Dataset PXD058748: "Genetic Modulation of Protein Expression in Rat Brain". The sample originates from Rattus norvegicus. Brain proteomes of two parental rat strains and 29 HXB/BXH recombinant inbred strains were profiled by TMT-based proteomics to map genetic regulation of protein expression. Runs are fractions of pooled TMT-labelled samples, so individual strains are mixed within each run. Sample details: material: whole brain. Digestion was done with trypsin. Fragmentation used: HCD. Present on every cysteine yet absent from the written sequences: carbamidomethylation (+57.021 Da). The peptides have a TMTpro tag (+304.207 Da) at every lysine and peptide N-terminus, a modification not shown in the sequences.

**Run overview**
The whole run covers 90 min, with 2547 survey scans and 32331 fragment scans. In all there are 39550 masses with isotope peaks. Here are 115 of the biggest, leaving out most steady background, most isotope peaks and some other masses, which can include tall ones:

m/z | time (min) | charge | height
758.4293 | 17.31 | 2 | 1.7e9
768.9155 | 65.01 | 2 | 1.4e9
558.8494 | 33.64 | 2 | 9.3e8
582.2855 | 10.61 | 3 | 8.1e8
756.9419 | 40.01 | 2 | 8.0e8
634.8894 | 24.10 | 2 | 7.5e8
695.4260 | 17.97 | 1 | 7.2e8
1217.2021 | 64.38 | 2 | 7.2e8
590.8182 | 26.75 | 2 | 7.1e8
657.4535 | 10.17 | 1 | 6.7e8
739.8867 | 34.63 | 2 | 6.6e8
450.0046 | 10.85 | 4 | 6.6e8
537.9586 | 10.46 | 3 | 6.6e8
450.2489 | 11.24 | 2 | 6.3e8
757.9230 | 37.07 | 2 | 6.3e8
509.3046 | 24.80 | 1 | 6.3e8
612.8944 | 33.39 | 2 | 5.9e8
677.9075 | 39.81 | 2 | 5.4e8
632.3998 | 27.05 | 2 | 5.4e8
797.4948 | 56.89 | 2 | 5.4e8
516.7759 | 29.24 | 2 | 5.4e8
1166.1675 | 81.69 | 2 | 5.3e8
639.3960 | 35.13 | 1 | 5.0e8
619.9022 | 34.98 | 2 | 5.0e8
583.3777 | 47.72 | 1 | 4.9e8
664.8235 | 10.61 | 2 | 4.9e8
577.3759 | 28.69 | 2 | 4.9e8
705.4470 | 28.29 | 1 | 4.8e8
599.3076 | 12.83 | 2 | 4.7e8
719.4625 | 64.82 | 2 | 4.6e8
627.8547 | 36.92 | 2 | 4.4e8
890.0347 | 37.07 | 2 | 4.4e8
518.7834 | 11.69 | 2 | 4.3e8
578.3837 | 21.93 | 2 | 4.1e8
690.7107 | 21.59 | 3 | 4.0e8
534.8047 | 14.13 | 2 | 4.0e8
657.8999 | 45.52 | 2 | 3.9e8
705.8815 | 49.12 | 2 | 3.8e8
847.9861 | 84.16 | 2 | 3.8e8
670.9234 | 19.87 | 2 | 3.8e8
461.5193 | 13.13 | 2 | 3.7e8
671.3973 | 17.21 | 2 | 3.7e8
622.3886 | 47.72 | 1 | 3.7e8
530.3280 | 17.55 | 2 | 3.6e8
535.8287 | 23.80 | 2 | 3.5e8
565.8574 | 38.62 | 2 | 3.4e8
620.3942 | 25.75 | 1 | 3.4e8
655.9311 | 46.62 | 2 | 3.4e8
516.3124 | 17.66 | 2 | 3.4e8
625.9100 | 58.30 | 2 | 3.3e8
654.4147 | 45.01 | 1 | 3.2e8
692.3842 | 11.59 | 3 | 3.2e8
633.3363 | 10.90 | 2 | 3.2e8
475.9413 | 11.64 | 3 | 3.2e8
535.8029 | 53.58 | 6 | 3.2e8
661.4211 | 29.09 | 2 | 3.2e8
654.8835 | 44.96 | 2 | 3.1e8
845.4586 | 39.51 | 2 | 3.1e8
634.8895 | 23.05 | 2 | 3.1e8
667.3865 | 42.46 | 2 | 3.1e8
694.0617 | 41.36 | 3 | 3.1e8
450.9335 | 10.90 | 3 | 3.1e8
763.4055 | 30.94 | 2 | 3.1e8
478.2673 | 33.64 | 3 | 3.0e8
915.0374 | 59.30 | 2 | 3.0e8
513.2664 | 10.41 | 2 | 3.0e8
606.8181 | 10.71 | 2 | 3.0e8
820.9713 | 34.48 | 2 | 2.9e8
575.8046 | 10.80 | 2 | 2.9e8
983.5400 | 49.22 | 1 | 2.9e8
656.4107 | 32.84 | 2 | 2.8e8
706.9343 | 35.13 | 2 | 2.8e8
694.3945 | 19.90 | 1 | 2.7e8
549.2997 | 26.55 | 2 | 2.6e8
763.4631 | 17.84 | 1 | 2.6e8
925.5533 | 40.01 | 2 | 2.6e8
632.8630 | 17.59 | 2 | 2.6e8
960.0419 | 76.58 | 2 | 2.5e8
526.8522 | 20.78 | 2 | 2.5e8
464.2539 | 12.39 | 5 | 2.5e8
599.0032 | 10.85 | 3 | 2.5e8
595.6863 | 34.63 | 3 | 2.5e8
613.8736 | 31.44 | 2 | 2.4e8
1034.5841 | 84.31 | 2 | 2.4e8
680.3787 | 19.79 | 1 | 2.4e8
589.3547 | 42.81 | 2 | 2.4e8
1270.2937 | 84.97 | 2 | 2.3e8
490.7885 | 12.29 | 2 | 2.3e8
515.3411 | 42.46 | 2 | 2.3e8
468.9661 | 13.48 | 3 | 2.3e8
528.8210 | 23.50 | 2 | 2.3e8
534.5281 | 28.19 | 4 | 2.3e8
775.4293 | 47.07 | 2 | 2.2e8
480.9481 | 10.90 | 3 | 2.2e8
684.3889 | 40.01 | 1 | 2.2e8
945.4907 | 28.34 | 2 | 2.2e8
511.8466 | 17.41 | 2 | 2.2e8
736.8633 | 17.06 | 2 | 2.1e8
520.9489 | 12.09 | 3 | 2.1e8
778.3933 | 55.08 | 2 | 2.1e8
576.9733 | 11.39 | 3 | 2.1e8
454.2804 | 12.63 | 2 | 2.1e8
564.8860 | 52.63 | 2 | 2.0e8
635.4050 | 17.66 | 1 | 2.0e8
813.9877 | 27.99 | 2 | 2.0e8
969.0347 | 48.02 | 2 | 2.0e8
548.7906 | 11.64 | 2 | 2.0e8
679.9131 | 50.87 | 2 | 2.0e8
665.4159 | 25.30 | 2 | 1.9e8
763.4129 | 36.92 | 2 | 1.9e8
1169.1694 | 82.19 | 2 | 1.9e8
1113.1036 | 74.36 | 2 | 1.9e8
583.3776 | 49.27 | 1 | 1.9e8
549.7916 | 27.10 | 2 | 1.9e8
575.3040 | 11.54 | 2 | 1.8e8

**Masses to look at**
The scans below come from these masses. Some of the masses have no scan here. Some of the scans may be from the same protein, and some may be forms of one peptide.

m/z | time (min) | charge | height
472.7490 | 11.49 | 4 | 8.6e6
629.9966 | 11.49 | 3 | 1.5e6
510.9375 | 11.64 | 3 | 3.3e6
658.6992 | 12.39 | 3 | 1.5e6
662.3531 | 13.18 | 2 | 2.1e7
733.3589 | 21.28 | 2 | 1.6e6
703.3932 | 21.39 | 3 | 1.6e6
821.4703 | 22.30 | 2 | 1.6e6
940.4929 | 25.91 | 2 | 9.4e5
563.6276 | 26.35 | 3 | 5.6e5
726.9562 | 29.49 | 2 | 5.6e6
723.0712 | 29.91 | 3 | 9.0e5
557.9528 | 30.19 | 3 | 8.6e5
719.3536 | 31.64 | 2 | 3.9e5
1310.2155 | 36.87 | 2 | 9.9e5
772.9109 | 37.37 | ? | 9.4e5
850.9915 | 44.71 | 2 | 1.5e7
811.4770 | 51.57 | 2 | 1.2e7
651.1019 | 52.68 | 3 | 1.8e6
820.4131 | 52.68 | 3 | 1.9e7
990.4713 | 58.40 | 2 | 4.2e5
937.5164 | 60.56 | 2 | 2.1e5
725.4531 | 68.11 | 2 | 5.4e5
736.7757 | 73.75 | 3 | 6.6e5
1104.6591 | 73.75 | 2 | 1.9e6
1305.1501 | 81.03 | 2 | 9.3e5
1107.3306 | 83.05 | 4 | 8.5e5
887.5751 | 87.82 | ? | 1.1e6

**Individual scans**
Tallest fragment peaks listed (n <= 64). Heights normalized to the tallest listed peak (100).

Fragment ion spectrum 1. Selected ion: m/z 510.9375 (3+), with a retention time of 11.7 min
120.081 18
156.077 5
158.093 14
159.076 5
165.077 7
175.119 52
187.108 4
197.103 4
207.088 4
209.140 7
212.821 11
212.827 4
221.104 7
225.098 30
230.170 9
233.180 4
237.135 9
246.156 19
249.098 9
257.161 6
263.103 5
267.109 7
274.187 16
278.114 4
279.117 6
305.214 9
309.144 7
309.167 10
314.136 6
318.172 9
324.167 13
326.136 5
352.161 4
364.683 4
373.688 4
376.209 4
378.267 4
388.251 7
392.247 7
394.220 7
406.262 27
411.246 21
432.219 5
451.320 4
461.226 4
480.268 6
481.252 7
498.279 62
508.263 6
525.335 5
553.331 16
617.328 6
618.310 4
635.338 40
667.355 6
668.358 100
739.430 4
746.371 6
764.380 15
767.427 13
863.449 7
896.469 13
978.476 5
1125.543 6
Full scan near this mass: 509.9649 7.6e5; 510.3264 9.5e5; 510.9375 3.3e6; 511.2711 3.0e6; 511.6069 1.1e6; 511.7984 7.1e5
Ion assignments:
mz,ion
175.119,y1 +R
274.187,y2 +V
411.246,y3 +H
498.279,y4 +S
635.338,y5 +H
318.172,y5++
764.380,y6 +E
863.449,y7 +V
978.476,y8 +D
1125.543,y9 +F
406.262,b1 +T
553.331,b2 +F
668.358,b3 +D
767.427,b4 +V
896.469,b5 +E
158.093,y1-NH3
257.161,y2-NH3
394.220,y3-NH3
480.268,y4-H2O
481.252,y4-NH3
617.328,y5-H2O
618.310,y5-NH3
309.167,y5-H2O++
746.371,y6-H2O
373.688,y6-H2O++
508.263,b6-H2O++
378.267,a1
525.335,a2
739.430,a4
197.103,int(HS-CO)
207.088,int(HS-H2O)
209.140,int(HV-CO)
225.098,int(HS)
237.135,int(HV)
249.098,int(EH-H2O)
263.103,int(FD)
267.109,int(EH)
324.167,int(SHV)
461.226,int(HSHV)
120.081,imm. F
305.214,tag ion
Hits:
#1 TFDVEHSHVR [high, 99%]
Source protein: Ras-related GTP-binding protein B (RragB, Q63487)

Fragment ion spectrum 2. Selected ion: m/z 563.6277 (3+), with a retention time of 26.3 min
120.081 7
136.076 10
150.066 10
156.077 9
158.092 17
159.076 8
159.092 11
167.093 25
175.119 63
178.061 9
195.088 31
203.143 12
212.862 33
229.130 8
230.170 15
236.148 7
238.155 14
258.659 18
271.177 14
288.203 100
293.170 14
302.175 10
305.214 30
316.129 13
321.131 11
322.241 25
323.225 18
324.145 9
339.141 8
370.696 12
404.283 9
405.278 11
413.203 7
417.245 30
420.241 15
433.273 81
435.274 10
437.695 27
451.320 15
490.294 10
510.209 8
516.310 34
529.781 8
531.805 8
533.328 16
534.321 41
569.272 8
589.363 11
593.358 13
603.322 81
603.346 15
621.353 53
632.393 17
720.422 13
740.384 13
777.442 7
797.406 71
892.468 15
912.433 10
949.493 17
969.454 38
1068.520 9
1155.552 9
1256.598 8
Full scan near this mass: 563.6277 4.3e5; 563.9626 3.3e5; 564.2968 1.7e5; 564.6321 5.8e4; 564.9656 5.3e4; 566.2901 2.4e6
Ion assignments:
mz,ion
175.119,y1 +R
288.203,y2 +L
417.245,y3 +E
603.322,y4 +W
740.384,y5 +H
370.696,y5++
797.406,y6 +G
912.433,y7 +D
969.454,y8 +G
1068.520,y9 +V
1155.552,y10 +S
1256.598,y11 +T
433.273,b1 +Q
534.321,b2 +T
621.353,b3 +S
720.422,b4 +V
777.442,b5 +G
892.468,b6 +D
949.493,b7 +G
158.092,y1-NH3
271.177,y2-NH3
569.272,y10-H2O++
516.310,b2-H2O
603.346,b3-H2O
405.278,a1
593.358,a3
167.093,int(GH-CO)
195.088,int(GH)
316.129,int(WE)
324.145,int(HW)
510.209,int(GHWE)
159.092,imm. W
305.214,tag ion
Hits:
#1 QTSVGDGHWELR [high, 99%]
Source protein: Diacylglycerol O-acyltransferase 1 (Dgat1, Q9ERM3)

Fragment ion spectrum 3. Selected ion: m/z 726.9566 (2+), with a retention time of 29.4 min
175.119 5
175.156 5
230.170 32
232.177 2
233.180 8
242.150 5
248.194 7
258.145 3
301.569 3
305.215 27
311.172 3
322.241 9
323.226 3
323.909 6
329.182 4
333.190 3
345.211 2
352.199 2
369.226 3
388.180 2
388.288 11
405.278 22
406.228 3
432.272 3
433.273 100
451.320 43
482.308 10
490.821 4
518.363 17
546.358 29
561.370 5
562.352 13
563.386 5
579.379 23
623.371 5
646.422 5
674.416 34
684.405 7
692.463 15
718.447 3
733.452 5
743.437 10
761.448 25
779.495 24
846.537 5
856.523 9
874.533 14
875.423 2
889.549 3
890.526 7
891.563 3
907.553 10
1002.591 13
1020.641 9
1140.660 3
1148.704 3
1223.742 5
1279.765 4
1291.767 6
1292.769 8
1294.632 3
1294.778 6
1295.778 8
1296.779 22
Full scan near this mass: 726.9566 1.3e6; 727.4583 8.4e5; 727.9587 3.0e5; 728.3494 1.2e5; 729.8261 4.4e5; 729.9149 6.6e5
Ion assignments:
mz,ion
451.320,y1 +K
579.379,y2 +Q
692.463,y3 +L
779.495,y4 +S
907.553,y5 +Q
1020.641,y6 +I
433.273,b1 +Q
546.358,b2 +I
674.416,b3 +Q
761.448,b4 +S
874.533,b5 +L
1002.591,b6 +Q
561.370,y2-H2O
562.352,y2-NH3
889.549,y5-H2O
890.526,y5-NH3
743.437,b4-H2O
856.523,b5-H2O
405.278,a1
518.363,a2
646.422,a3
733.452,a4
846.537,a5
718.447,p-NH3++
242.150,int(IQ)
311.172,int(IQS-H2O)
329.182,int(IQS)
305.215,tag ion
Hits:
#1 QIQSLQK [high, 99%]
Source protein: cAMP-dependent protein kinase type I-alpha regulatory subunit (Prkar1a, P09456)

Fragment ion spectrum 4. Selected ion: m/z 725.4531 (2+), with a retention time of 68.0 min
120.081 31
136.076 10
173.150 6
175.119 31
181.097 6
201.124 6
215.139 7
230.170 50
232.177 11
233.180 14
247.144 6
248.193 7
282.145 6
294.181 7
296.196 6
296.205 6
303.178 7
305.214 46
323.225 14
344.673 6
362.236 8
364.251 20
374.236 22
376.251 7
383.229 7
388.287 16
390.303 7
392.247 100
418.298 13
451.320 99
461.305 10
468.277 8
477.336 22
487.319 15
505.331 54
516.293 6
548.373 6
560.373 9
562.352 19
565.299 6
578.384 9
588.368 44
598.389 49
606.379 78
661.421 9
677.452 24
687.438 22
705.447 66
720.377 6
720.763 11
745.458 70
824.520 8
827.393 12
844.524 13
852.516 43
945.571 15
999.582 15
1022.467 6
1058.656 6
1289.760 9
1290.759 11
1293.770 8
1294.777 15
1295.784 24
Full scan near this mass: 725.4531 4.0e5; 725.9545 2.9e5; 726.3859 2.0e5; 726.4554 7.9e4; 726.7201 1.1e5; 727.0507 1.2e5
Ion assignments:
mz,ion
451.320,y1 +K
598.389,y2 +F
745.458,y3 +F
844.524,y4 +V
945.571,y5 +T
1058.656,y6 +I
392.247,b1 +S
505.331,b2 +I
606.379,b3 +T
705.447,b4 +V
852.516,b5 +F
999.582,b6 +F
487.319,b2-H2O
588.368,b3-H2O
687.438,b4-H2O
364.251,a1
477.336,a2
578.384,a3
677.452,a4
824.520,a5
201.124,int(TV)
215.139,int(IT)
247.144,int(VF)
120.081,imm. F
305.214,tag ion
Hits:
#1 SITVFFK [high, 99%]
Source protein: Monocarboxylate transporter 1 (Slc16a1, P53987)

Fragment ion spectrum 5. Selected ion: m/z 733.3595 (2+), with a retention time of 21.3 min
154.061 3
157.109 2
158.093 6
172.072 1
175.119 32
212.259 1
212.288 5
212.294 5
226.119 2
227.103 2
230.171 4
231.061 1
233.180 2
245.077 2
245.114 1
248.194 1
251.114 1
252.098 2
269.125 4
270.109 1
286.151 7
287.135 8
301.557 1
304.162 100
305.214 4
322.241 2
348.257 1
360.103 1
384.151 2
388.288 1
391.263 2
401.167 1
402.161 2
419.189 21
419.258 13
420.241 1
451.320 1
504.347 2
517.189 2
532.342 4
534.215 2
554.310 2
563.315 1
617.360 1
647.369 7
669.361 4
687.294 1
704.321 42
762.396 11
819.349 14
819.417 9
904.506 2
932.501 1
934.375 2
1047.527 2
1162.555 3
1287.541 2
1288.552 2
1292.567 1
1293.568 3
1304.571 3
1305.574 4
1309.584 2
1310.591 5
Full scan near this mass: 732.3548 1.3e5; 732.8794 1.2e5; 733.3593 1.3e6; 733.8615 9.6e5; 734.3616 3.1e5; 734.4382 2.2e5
Ion assignments:
mz,ion
175.119,y1 +R
304.162,y2 +E
419.189,y3 +D
534.215,y4 +D
704.321,y6 +GI
819.349,y7 +D
934.375,y8 +D
419.258,b1 +N
532.342,b2 +L
647.369,b3 +D
762.396,b4 +D
819.417,b5 +G
932.501,b6 +I
1047.527,b7 +D
1162.555,b8 +D
157.109,y1-H2O
158.093,y1-NH3
286.151,y2-H2O
287.135,y2-NH3
402.161,y3-NH3
517.189,y4-NH3
687.294,y6-NH3
391.263,a1
504.347,a2
904.506,a6
231.061,int(DD)
245.077,int(DE)
360.103,int(DDE)
401.167,int(LDDG)
305.214,tag ion
Hits:
#1 NLDDGIDDER [high, 99%]
Source protein: Polyadenylate-binding protein 1 (Pabpc1, Q9EPH8)

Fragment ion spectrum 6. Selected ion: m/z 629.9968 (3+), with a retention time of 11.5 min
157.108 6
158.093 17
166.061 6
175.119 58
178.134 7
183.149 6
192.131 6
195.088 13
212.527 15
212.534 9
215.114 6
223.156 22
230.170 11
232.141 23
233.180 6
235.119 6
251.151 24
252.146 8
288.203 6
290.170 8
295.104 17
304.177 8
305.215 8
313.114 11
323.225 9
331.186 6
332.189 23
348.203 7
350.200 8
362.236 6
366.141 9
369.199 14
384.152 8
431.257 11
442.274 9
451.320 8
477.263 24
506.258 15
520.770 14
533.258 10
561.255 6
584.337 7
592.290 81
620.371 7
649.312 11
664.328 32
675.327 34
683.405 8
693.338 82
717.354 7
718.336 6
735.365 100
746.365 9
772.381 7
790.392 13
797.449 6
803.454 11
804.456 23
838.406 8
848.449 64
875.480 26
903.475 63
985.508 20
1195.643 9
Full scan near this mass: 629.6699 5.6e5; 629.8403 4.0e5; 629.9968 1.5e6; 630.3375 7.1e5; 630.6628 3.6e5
Ion assignments:
mz,ion
175.119,y1 +R
369.199,y3 +GH
506.258,y4 +H
664.328,y6 +AS
735.365,y7 +A
848.449,y8 +L
985.508,y9 +H
1195.643,y11 +PL
362.236,b1 +G
477.263,b2 +D
592.290,b3 +D
693.338,b4 +T
790.392,b5 +P
903.475,b6 +L
520.770,b7++ +H
157.108,y1-H2O
158.093,y1-NH3
717.354,y7-H2O
718.336,y7-NH3
675.327,b4-H2O
772.381,b5-H2O
875.480,a6
195.088,int(HG)
223.156,int(LH-CO)
251.151,int(LH)
348.203,int(PLH)
305.215,tag ion
Hits:
#1 GDDTPLHLAASHGHR [high, 98%]
Source protein: Scaffold protein ILK (Ilk, Q99J82)

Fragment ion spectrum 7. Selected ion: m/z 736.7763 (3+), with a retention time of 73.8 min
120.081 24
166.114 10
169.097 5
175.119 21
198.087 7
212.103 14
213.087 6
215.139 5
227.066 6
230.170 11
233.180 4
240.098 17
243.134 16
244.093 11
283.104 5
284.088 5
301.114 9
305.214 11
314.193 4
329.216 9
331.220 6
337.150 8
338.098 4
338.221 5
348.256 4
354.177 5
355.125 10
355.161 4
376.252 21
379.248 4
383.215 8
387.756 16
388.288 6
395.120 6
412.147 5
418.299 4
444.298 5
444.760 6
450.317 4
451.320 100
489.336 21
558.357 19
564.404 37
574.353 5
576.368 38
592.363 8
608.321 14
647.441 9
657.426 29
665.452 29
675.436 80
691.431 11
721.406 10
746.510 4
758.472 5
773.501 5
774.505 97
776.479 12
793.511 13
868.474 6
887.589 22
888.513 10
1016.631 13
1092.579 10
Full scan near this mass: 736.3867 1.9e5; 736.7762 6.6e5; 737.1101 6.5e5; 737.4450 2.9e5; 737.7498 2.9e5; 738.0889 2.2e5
Ion assignments:
mz,ion
451.320,y1 +K
564.404,y2 +L
665.452,y3 +T
793.511,y4 +Q
376.252,b1 +A
489.336,b2 +L
576.368,b3 +S
675.436,b4 +V
774.505,b5 +V
887.589,b6 +L
1016.631,b7 +E
647.441,y3-H2O
776.479,y4-NH3
558.357,b3-H2O
657.426,b4-H2O
348.256,a1
746.510,a5
215.139,int(TL)
243.134,int(LE)
244.093,int(QD)
301.114,int(QDG)
305.214,tag ion
Hits:
#1 ALSVVLEQDGVQTLK [high, 99%]
Source protein: HBS1-like protein (Hbs1l, Q6AXM7)

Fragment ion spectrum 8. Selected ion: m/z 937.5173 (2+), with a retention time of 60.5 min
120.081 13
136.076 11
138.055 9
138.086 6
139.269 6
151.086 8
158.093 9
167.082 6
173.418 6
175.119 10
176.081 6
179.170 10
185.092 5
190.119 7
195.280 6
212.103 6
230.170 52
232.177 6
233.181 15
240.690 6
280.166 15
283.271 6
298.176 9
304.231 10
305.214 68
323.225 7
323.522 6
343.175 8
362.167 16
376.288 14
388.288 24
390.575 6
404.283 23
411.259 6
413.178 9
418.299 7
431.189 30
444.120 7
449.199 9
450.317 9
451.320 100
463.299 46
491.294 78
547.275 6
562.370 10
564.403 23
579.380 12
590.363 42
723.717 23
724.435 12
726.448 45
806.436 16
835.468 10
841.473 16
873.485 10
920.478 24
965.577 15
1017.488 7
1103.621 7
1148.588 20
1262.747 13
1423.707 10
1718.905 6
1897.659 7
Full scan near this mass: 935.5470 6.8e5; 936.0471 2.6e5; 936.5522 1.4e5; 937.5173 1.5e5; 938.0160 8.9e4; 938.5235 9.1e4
Ion assignments:
mz,ion
451.320,y1 +K
579.380,y2 +Q
726.448,y3 +F
841.473,y4 +D
491.294,b1 +W
590.363,b2 +V
806.436,b4 +SE
920.478,b5 +N
1148.588,b7 +LD
1423.707,b9 +FQ
463.299,a1
562.370,a2
120.081,imm. F
305.214,tag ion
Hits:
#1 WVSENLDFQK [fairly high, 95%]
Source protein: Endoplasmic reticulum mannosyl-oligosaccharide 1,2-alpha-mannosidase (Man1b1, B2GUY0)

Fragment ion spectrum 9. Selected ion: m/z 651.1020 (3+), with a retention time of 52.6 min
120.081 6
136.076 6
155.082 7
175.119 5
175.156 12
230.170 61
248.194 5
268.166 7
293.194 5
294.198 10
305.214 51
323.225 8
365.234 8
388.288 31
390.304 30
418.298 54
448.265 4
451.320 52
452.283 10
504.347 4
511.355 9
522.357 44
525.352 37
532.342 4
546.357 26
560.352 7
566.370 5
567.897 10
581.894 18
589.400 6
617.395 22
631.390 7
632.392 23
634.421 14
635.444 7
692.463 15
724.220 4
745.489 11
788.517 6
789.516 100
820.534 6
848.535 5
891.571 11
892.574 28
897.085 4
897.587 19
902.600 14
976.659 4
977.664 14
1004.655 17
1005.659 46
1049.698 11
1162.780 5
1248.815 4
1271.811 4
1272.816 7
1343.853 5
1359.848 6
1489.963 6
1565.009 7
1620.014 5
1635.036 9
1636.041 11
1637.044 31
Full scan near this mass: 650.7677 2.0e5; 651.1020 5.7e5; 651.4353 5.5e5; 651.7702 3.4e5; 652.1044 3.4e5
Ion assignments:
mz,ion
451.320,y1 +K
522.357,y2 +A
635.444,y3 +I
692.463,y4 +G
789.516,y5 +P
902.600,y6 +L
418.298,b1 +I
546.357,b2 +Q
617.395,b3 +A
1049.698,b4 +K
525.352,b4++
1162.780,b5 +L
581.894,b5++
504.347,y2-H2O
390.304,a1
589.400,a3
155.082,int(PG)
268.166,int(LPG)
745.489,int(QAKL)
305.214,tag ion
Hits:
#1 IQAKLPGIAK [high, 99%]
Source protein: Reticulon-3 (Rtn3, Q6RJR6)

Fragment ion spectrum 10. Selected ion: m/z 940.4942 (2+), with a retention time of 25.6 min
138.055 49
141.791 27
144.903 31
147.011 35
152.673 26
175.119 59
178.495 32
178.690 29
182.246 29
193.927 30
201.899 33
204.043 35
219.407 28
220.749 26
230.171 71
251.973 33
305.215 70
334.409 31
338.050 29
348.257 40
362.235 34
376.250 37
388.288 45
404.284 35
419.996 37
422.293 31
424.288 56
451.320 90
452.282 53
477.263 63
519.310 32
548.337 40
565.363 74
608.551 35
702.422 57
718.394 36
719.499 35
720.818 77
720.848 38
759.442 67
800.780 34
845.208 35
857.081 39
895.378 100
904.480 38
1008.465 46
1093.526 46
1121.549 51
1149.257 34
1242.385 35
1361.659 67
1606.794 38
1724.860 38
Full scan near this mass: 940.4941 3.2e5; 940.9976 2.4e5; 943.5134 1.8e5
Ion assignments:
mz,ion
451.320,y1 +K
565.363,y2 +N
702.422,y3 +H
759.442,y4 +G
362.235,b1 +G
477.263,b2 +D
895.378,b5 +ECE
1008.465,b6 +L
1121.549,b7 +L
548.337,y2-NH3
305.215,tag ion
Hits:
#1 GDECELLGHNK [high, 99%]
Source protein: Elongation factor Tu, mitochondrial (Tufm, P85834)

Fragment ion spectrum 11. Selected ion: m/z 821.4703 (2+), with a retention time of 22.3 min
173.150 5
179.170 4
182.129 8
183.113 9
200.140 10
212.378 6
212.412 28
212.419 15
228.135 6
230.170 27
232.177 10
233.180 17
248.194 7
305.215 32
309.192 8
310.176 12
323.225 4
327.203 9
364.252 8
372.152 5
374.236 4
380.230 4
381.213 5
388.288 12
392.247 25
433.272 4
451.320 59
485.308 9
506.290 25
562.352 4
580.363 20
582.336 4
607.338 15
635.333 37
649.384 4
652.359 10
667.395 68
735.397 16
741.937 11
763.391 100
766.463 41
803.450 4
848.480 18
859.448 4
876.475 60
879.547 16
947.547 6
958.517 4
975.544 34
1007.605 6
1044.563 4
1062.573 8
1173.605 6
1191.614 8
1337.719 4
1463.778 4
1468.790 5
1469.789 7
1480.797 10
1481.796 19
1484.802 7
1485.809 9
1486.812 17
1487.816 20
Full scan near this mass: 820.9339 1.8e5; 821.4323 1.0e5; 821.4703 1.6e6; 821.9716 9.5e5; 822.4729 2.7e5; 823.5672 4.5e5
Ion assignments:
mz,ion
451.320,y1 +K
580.363,y2 +E
667.395,y3 +S
766.463,y4 +V
879.547,y5 +I
1007.605,y6 +Q
392.247,b1 +S
506.290,b2 +N
635.333,b3 +E
763.391,b4 +Q
876.475,b5 +I
975.544,b6 +V
1062.573,b7 +S
1191.614,b8 +E
562.352,y2-H2O
649.384,y3-H2O
859.448,b5-NH3
958.517,b6-NH3
1044.563,b7-H2O
1173.605,b8-H2O
364.252,a1
607.338,a3
735.397,a4
848.480,a5
947.547,a6
372.152,int(NEQ)
305.215,tag ion
Hits:
#1 SNEQIVSEK [high, 99%]
Source protein: Calpastatin (Cast, P27321)

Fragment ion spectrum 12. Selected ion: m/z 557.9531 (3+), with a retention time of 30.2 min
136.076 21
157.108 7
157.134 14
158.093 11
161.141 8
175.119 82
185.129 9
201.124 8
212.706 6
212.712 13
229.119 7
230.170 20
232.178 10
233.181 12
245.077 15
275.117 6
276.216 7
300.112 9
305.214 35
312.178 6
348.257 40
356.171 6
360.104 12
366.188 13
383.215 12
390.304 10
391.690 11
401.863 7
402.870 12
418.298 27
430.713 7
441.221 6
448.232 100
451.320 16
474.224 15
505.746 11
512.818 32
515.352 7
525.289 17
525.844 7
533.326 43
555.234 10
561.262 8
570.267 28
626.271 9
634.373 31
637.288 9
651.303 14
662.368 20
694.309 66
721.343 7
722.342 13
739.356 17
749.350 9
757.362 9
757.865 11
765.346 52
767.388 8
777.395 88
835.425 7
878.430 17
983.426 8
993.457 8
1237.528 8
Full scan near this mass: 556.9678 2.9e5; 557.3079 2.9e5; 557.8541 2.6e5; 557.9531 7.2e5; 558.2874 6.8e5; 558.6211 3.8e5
Ion assignments:
mz,ion
175.119,y1 +R
356.171,y5++
391.690,y6++ +A
448.232,y7++ +L
505.746,y8++ +D
570.267,y9++ +E
418.298,b1 +L
533.326,b2 +D
662.368,b3 +E
777.395,b4 +D
157.108,y1-H2O
158.093,y1-NH3
474.224,y3-NH3
637.288,y4-NH3
694.309,y5-NH3
765.346,y6-NH3
878.430,y7-NH3
993.457,y8-NH3
561.262,y9-H2O++
1237.528,y10-NH3
390.304,a1
634.373,a3
157.134,int(LA-CO)
185.129,int(LA)
201.124,int(DL-CO)
229.119,int(DL)
245.077,int(DE)
360.104,int(DED)
136.076,imm. Y
305.214,tag ion
Hits:
#1 LDEDLAGYCRR [high, 99%]
Source protein: 2',3'-cyclic-nucleotide 3'-phosphodiesterase (Cnp, P13233)

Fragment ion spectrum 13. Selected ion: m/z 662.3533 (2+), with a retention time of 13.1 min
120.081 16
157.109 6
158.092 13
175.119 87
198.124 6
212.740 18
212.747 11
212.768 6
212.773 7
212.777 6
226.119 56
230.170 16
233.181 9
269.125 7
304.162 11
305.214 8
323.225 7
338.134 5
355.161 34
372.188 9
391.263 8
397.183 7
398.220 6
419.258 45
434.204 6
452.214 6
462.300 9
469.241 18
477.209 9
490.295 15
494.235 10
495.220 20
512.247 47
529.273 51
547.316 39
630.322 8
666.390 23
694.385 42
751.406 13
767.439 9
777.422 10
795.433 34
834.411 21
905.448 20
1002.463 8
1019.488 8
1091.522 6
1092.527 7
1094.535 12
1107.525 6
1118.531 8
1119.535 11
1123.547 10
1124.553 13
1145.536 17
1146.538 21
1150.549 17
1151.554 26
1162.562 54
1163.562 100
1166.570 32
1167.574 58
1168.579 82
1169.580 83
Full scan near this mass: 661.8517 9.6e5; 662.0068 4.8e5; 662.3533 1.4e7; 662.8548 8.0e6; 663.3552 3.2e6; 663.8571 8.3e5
Ion assignments:
mz,ion
175.119,y1 +R
304.162,y2 +E
529.273,y4 +PQ
630.322,y5 +T
834.411,y7 +GF
905.448,y8 +A
419.258,b1 +N
490.295,b2 +A
547.316,b3 +G
694.385,b4 +F
795.433,b5 +T
157.109,y1-H2O
158.092,y1-NH3
512.247,y4-NH3
777.422,b5-H2O
391.263,a1
462.300,a2
666.390,a4
767.439,a5
355.161,int(PQE)
120.081,imm. F
305.214,tag ion
Hits:
#1 NAGFTPQER [high, 99%]
Source protein: DNA repair nuclease/redox regulator APEX1 (Apex1, P43138)

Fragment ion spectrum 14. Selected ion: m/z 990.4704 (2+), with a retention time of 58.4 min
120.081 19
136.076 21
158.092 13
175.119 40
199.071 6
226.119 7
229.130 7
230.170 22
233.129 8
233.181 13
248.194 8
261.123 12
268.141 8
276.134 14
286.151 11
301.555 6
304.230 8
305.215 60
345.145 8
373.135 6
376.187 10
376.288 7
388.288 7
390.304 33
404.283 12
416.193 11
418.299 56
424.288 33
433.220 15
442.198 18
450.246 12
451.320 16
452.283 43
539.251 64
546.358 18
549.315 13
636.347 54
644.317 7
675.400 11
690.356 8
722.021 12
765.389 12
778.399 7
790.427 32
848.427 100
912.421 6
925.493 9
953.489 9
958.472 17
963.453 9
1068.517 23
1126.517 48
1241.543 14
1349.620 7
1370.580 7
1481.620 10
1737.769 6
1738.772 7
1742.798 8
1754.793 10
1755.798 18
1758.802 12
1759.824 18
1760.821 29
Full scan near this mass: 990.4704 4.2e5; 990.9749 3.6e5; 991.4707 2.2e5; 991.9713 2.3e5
Ion assignments:
mz,ion
175.119,y1 +R
450.246,y3 +FQ
549.315,y4 +V
636.347,y5 +S
765.389,y6 +E
912.421,y7 +M(ox)
418.299,b1 +L
546.358,b2 +Q
675.400,b3 +E
790.427,b4 +D
953.489,b5 +Y
1068.517,b6 +D
158.092,y1-NH3
286.151,y2-NH3
433.220,y3-NH3
848.427,y7-CH4SO
963.453,y8-CH4SO
1126.517,y9-CH4SO
1241.543,y10-CH4SO
1370.580,y11-CH4SO
390.304,a1
925.493,a5
958.472,p-CH4SO++
373.135,int(QED)
120.081,imm. F
136.076,imm. Y
305.215,tag ion
Hits:
#1 LQEDYDM(ox)ESVFQR [high, 99%]
Source protein: Serpin family B member 9 (Serpinb9, A0A8I6A0T8)

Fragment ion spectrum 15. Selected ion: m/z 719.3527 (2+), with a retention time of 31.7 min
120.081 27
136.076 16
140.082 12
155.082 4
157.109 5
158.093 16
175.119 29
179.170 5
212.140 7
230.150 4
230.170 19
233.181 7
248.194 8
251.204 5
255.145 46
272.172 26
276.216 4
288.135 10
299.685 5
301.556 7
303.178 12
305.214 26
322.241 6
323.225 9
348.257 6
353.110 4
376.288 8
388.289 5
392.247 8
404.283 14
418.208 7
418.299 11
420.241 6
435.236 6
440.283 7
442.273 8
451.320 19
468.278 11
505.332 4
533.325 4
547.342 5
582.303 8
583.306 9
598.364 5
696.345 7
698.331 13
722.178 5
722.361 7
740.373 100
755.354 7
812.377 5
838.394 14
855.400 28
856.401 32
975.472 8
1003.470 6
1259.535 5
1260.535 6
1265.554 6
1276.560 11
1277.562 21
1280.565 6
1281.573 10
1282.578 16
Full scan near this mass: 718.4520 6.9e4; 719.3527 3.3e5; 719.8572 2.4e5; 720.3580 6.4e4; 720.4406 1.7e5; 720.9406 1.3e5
Ion assignments:
mz,ion
175.119,y1 +R
272.172,y2 +P
435.236,y3 +Y
582.303,y4 +F
740.373,y6 +GT
855.400,y7 +D
468.278,b1 +Y
583.306,b2 +D
698.331,b3 +D
755.354,b4 +G
856.401,b5 +T
1003.470,b6 +F
157.109,y1-H2O
158.093,y1-NH3
255.145,y2-NH3
418.208,y3-NH3
722.361,y6-H2O
838.394,b5-H2O
440.283,a1
975.472,a6
120.081,imm. F
136.076,imm. Y
305.214,tag ion
Hits:
#1 YDDGTFYPR [high, 99%]
Source protein: Phosphatidylinositol-3,4,5-trisphosphate-dependent Rac exchange factor 2 (Prex2, A0ABK0L6V7)

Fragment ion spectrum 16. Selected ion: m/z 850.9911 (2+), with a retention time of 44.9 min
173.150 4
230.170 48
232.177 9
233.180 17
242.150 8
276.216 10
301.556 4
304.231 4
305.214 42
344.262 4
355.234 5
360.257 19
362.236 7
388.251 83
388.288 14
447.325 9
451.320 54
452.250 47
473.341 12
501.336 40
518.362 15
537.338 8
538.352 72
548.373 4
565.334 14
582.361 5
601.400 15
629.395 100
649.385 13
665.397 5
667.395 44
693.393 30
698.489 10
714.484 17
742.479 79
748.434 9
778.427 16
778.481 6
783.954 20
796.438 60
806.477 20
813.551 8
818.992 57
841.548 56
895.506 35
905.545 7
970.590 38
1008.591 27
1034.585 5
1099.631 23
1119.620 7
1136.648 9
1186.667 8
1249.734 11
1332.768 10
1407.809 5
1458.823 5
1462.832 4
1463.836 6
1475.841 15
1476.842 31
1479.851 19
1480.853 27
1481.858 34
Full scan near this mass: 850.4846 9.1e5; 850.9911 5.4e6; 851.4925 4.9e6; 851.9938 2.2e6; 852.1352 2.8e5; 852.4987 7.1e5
Ion assignments:
mz,ion
451.320,y1 +K
538.352,y2 +S
667.395,y3 +E
796.438,y4 +E
895.506,y5 +V
1008.591,y6 +L
1136.648,y7 +Q
1249.734,y8 +L
452.250,b1 +M(ox)
565.334,b2 +L
693.393,b3 +Q
806.477,b4 +L
905.545,b5 +V
1034.585,b6 +E
649.385,y3-H2O
778.427,y4-H2O
1119.620,y7-NH3
501.336,b2-CH4SO
629.395,b3-CH4SO
742.479,b4-CH4SO
841.548,b5-CH4SO
970.590,b6-CH4SO
1099.631,b7-CH4SO
1186.667,b8-CH4SO
537.338,a2
665.397,a3
778.481,a4
818.992,p-CH4SO++
355.234,int(LQL)
305.214,tag ion
Hits:
#1 M(ox)LQLVEESK [high, 99%]
Source protein: Synaptosomal-associated protein 25 (Snap25, P60881)

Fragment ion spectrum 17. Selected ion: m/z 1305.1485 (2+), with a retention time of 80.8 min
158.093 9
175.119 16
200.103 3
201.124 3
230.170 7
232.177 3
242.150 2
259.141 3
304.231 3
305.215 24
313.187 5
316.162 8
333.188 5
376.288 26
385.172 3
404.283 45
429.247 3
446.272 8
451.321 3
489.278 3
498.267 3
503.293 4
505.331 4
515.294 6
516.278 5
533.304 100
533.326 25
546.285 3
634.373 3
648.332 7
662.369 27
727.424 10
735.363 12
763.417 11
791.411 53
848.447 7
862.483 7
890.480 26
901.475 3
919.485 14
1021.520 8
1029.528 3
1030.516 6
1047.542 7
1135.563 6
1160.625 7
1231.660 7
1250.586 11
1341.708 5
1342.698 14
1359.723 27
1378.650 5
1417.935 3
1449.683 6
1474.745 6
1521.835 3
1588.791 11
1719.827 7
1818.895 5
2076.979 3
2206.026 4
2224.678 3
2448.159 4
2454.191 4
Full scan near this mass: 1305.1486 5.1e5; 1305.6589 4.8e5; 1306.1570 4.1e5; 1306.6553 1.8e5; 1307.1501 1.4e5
Ion assignments:
mz,ion
175.119,y1 +R
333.188,y3 +GT
446.272,y4 +L
533.304,y5 +S
648.332,y6 +D
735.363,y7 +S
848.447,y8 +L
919.485,y9 +A
1047.542,y10 +Q
1160.625,y11 +L
1231.660,y12 +A
1359.723,y13 +Q
1474.745,y14 +D
1588.791,y15 +N
1719.827,y16 +M
1818.895,y17 +V
2206.026,y20 +EEE
404.283,b1 +V
533.326,b2 +E
662.369,b3 +E
791.411,b4 +E
890.480,b5 +V
1021.520,b6 +M
1135.563,b7 +N
1250.586,b8 +D
1378.650,b9 +Q
1449.683,b10 +A
158.093,y1-NH3
259.141,y2-NH3
316.162,y3-NH3
429.247,y4-NH3
515.294,y5-H2O
516.278,y5-NH3
901.475,y9-H2O
1029.528,y10-H2O
1030.516,y10-NH3
1341.708,y13-H2O
1342.698,y13-NH3
376.288,a1
505.331,a2
634.373,a3
763.417,a4
862.483,a5
200.103,int(QA)
201.124,int(LS)
242.150,int(LQ)
313.187,int(QAL)
305.215,tag ion
Hits:
#1 VEEEVMNDQALQALSDSLGTR [fairly high, 90%]
Source protein: Calpastatin (Cast, P27321)

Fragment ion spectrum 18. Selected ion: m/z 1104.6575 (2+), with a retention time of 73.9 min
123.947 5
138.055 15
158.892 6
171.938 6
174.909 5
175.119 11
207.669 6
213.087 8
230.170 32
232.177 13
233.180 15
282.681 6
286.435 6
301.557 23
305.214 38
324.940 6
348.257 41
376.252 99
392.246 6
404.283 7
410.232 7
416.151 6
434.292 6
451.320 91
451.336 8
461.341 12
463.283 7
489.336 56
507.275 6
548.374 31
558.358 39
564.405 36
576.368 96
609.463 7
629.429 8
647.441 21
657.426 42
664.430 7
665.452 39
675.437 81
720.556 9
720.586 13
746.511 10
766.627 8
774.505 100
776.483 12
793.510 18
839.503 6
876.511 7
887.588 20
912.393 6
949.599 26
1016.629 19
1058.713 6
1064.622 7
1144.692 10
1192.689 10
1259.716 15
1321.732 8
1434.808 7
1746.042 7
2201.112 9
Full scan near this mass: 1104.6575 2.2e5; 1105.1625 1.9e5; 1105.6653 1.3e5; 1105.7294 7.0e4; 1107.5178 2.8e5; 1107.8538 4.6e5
The same neutral mass as scan 7, at another charge and at about the same time. Shared peaks include scan 7's b4, b5, b6, b7, y1, y2, y3 and y4.
Ion assignments:
mz,ion
451.320,y1 +K
564.405,y2 +L
665.452,y3 +T
793.510,y4 +Q
949.599,y6 +GV
1064.622,y7 +D
1192.689,y8 +Q
1321.732,y9 +E
1434.808,y10 +L
376.252,b1 +A
489.336,b2 +L
576.368,b3 +S
675.437,b4 +V
774.505,b5 +V
887.588,b6 +L
1016.629,b7 +E
1144.692,b8 +Q
1259.716,b9 +D
434.292,y1-NH3
647.441,y3-H2O
776.483,y4-NH3
558.358,b3-H2O
657.426,b4-H2O
348.257,a1
461.341,a2
548.374,a3
746.511,a5
305.214,tag ion
Hits:
#1 ALSVVLEQDGVQTLK [high, 99%]
Source protein: HBS1-like protein (Hbs1l, Q6AXM7)

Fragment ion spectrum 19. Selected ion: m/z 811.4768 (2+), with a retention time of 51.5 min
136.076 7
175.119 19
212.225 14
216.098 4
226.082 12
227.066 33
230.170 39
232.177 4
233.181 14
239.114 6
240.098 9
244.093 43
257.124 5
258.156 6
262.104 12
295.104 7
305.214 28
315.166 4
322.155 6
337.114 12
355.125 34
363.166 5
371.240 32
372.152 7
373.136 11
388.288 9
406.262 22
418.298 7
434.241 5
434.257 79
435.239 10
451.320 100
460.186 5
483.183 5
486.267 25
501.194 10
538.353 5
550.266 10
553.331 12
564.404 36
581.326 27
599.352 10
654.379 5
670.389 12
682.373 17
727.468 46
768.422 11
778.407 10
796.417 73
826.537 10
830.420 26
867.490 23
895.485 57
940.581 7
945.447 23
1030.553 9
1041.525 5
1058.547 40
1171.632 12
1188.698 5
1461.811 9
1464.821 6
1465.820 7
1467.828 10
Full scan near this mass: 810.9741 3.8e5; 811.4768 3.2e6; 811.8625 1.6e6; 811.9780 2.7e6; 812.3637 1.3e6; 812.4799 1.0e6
Ion assignments:
mz,ion
451.320,y1 +K
564.404,y2 +I
727.468,y3 +Y
826.537,y4 +V
940.581,y5 +N
1188.698,y7 +FT
434.257,b1 +E
581.326,b2 +F
682.373,b3 +T
796.417,b4 +N
895.485,b5 +V
1058.547,b6 +Y
1171.632,b7 +I
778.407,b4-H2O
1041.525,b6-NH3
406.262,a1
553.331,a2
654.379,a3
768.422,a4
867.490,a5
1030.553,a6
216.098,int(TN)
315.166,int(TNV)
363.166,int(FTN)
136.076,imm. Y
305.214,tag ion
Hits:
#1 EFTNVYIK [high, 99%]
Source protein: Polyadenylate-binding protein 1 (Pabpc1, Q9EPH8)

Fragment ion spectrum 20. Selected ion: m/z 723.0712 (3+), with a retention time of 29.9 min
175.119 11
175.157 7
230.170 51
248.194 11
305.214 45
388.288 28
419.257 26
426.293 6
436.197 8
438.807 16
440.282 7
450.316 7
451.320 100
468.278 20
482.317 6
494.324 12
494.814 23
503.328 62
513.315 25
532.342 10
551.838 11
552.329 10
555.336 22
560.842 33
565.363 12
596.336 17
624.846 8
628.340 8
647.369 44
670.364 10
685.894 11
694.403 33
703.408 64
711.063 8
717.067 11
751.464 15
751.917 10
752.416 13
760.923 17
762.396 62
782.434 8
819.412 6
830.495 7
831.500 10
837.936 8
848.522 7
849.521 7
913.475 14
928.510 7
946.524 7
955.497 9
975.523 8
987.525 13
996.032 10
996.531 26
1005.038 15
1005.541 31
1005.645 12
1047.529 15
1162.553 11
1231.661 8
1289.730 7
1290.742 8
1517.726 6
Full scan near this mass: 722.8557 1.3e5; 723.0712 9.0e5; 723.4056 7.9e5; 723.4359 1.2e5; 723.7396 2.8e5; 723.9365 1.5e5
Compared with scan 5, the neutral mass is about 701.49 Da heavier. Recurring here: scan 5's b1, b2, b3, b4, b5, b7 and b8. Shifted by that mass: scan 5's y2 to 1005.645 (y5 here).
Ion assignments:
mz,ion
451.320,y1 +K
438.807,y4++ +RLR
1005.645,y5 +E
503.328,y5++
560.842,y6++ +D
703.408,y9++ +GID
760.923,y10++ +D
419.257,b1 +N
532.342,b2 +L
647.369,b3 +D
762.396,b4 +D
819.412,b5 +G
1047.529,b7 +ID
1162.553,b8 +D
494.324,y5-H2O++
494.814,y5-NH3++
551.838,y6-H2O++
552.329,y6-NH3++
694.403,y9-H2O++
751.917,y10-H2O++
717.067,p-H2O+++
426.293,int(RLR)
555.336,int(ERLR)
305.214,tag ion
752.416,y10-H2O++ 13C
Hits:
#1 NLDDGIDDERLRK [high, 99%]
Source protein: Polyadenylate-binding protein 1 (Pabpc1, Q9EPH8)

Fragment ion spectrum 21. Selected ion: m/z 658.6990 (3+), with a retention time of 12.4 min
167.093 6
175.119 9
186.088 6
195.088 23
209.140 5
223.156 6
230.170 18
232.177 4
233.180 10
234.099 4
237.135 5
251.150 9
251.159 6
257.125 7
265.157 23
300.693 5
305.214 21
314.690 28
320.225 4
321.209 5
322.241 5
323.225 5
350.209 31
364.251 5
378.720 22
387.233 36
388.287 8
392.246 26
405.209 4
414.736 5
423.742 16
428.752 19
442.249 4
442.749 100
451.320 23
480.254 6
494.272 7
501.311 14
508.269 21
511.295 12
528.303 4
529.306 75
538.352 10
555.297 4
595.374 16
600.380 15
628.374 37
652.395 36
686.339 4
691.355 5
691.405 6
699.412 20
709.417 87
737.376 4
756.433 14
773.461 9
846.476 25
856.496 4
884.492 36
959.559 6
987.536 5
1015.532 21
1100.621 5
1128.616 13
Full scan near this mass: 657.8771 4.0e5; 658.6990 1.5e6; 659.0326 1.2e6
Ion assignments:
mz,ion
451.320,y1 +K
538.352,y2 +S
595.374,y3 +G
652.395,y4 +G
709.417,y5 +G
846.476,y6 +H
423.742,y6++
959.559,y7 +L
392.246,b1 +S
529.306,b2 +H
265.157,b2++
628.374,b3 +V
314.690,b3++
699.412,b4 +A
350.209,b4++
756.433,b5 +G
378.720,b5++
884.492,b6 +Q
442.749,b6++
1015.532,b7 +M
508.269,b7++
1128.616,b8 +L
691.405,y5-H2O
414.736,y6-H2O++
511.295,b2-H2O
364.251,a1
501.311,a2
600.380,a3
856.496,a6
987.536,a7
1100.621,a8
167.093,int(HG-CO)
186.088,int(GQ)
195.088,int(HG)
209.140,int(HV-CO)
223.156,int(LH-CO)
237.135,int(HV)
251.150,int(LH)
257.125,int(AGQ)
305.214,tag ion
Hits:
#1 SHVAGQMLHGGGSK [high, 99%]
Source protein: Carnitine O-acetyltransferase (Crat, Q704S8)

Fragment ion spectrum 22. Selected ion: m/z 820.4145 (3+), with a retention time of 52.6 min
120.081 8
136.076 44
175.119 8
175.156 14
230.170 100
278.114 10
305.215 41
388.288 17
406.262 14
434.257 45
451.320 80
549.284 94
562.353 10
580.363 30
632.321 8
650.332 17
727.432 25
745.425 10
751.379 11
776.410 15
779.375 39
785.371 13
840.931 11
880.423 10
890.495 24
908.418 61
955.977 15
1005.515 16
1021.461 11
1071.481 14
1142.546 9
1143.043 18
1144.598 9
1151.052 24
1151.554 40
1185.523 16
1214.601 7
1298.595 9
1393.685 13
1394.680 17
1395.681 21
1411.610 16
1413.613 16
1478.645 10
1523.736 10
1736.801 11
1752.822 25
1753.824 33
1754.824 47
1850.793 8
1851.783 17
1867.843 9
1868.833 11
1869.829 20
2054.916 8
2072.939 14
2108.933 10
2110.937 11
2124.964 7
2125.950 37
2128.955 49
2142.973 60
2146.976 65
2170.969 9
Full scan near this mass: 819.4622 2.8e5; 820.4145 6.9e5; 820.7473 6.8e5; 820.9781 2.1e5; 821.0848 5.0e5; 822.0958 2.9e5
Ion assignments:
mz,ion
451.320,y1 +K
580.363,y2 +E
727.432,y3 +F
890.495,y4 +Y
1005.515,y5 +D
776.410,y9++
840.931,y10++ +E
955.977,y12++ +TE
434.257,b1 +E
549.284,b2 +D
650.332,b3 +T
779.375,b4 +E
908.418,b5 +E
1071.481,b6 +Y
1185.523,b7 +N
785.371,b10++ +LRD
562.353,y2-H2O
1144.598,y6-NH3
632.321,b3-H2O
406.262,a1
751.379,a4
880.423,a5
278.114,int(YN)
120.081,imm. F
136.076,imm. Y
305.215,tag ion
Hits:
#1 EDTEEYNLRDYFEK [high, 99%]
Source protein: Heterogeneous nuclear ribonucleoprotein A3 (Hnrnpa3, Q6URK4)

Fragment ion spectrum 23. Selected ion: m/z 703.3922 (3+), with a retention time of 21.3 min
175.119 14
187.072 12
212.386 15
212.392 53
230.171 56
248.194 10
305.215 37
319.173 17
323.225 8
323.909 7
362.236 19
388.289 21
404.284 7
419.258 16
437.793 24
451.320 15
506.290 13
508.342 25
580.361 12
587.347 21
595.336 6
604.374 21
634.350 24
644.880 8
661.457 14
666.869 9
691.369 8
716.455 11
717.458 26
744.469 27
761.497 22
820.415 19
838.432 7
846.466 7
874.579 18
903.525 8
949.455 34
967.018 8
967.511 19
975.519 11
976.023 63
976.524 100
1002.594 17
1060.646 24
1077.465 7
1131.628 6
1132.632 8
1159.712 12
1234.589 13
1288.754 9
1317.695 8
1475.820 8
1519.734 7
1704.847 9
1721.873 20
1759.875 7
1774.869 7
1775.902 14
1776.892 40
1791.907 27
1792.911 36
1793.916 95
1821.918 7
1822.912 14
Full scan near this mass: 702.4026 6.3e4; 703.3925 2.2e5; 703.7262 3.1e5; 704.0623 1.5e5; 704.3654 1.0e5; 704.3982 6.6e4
Ion assignments:
mz,ion
451.320,y1 +K
508.342,y2 +G
761.497,y4 +PR
874.579,y5 +L
437.793,y5++
1060.646,y7 +GE
1159.712,y8 +V
580.361,y8++
1288.754,y9 +E
644.880,y9++
362.236,b1 +G
419.258,b2 +G
506.290,b3 +S
634.350,b4 +Q
691.369,b5 +G
820.415,b6 +E
949.455,b7 +E
1234.589,b10 +VGE
744.469,y4-NH3
305.215,tag ion
Hits:
#1 GGSQGEEVGELPRGK [high, 99%]
Source protein: 2',3'-cyclic-nucleotide 3'-phosphodiesterase (Cnp, P13233)

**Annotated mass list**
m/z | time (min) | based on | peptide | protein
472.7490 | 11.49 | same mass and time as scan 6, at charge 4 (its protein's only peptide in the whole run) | GDDTPLHLAASHGHR | Ilk (rests on one peptide)
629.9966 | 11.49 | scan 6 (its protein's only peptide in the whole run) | GDDTPLHLAASHGHR | Ilk (rests on one peptide)
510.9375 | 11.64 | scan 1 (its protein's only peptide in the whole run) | TFDVEHSHVR | RragB (rests on one peptide)
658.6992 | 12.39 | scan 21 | SHVAGQMLHGGGSK | Crat
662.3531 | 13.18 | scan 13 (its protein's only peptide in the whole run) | NAGFTPQER | Apex1 (rests on one peptide)
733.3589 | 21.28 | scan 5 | NLDDGIDDER | Pabpc1
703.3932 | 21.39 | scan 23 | GGSQGEEVGELPRGK | Cnp
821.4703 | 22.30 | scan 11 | SNEQIVSEK | Cast
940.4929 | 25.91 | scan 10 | GDECELLGHNK | Tufm
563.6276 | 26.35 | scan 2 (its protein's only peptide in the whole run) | QTSVGDGHWELR | Dgat1 (rests on one peptide)
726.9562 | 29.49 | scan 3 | QIQSLQK | Prkar1a
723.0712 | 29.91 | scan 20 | NLDDGIDDERLRK | Pabpc1
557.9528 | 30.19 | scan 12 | LDEDLAGYCRR | Cnp
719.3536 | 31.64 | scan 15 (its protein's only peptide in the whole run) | YDDGTFYPR | Prex2 (rests on one peptide)
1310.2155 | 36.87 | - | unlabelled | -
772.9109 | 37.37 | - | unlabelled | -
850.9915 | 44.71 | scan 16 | M(ox)LQLVEESK | Snap25
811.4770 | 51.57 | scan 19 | EFTNVYIK | Pabpc1
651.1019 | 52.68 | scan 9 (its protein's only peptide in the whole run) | IQAKLPGIAK | Rtn3 (rests on one peptide)
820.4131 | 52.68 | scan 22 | EDTEEYNLRDYFEK | Hnrnpa3
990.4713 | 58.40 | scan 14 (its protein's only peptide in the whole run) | LQEDYDM(ox)ESVFQR | Serpinb9 (rests on one peptide)
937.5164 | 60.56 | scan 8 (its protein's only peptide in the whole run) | WVSENLDFQK | Man1b1 (rests on one peptide)
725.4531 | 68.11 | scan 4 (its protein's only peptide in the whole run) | SITVFFK | Slc16a1 (rests on one peptide)
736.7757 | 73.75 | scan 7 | ALSVVLEQDGVQTLK | Hbs1l
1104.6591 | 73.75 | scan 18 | ALSVVLEQDGVQTLK | Hbs1l
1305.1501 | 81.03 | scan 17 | VEEEVMNDQALQALSDSLGTR | Cast
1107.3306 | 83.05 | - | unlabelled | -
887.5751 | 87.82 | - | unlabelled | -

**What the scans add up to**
- Scans 5, 19 and 20: 3 peptides of Polyadenylate-binding protein 1 (Pabpc1, Q9EPH8). These scans cover residues 189-196 and 300-312 of its 636 residues.
- Scans 11 and 17: 2 peptides of Calpastatin (Cast, P27321). These scans cover residues 122-130 and 318-338 of its 713 residues.
- Scans 12 and 23: 2 peptides of 2',3'-cyclic-nucleotide 3'-phosphodiesterase (Cnp, P13233). These scans cover residues 103-113 and 356-370 of its 420 residues.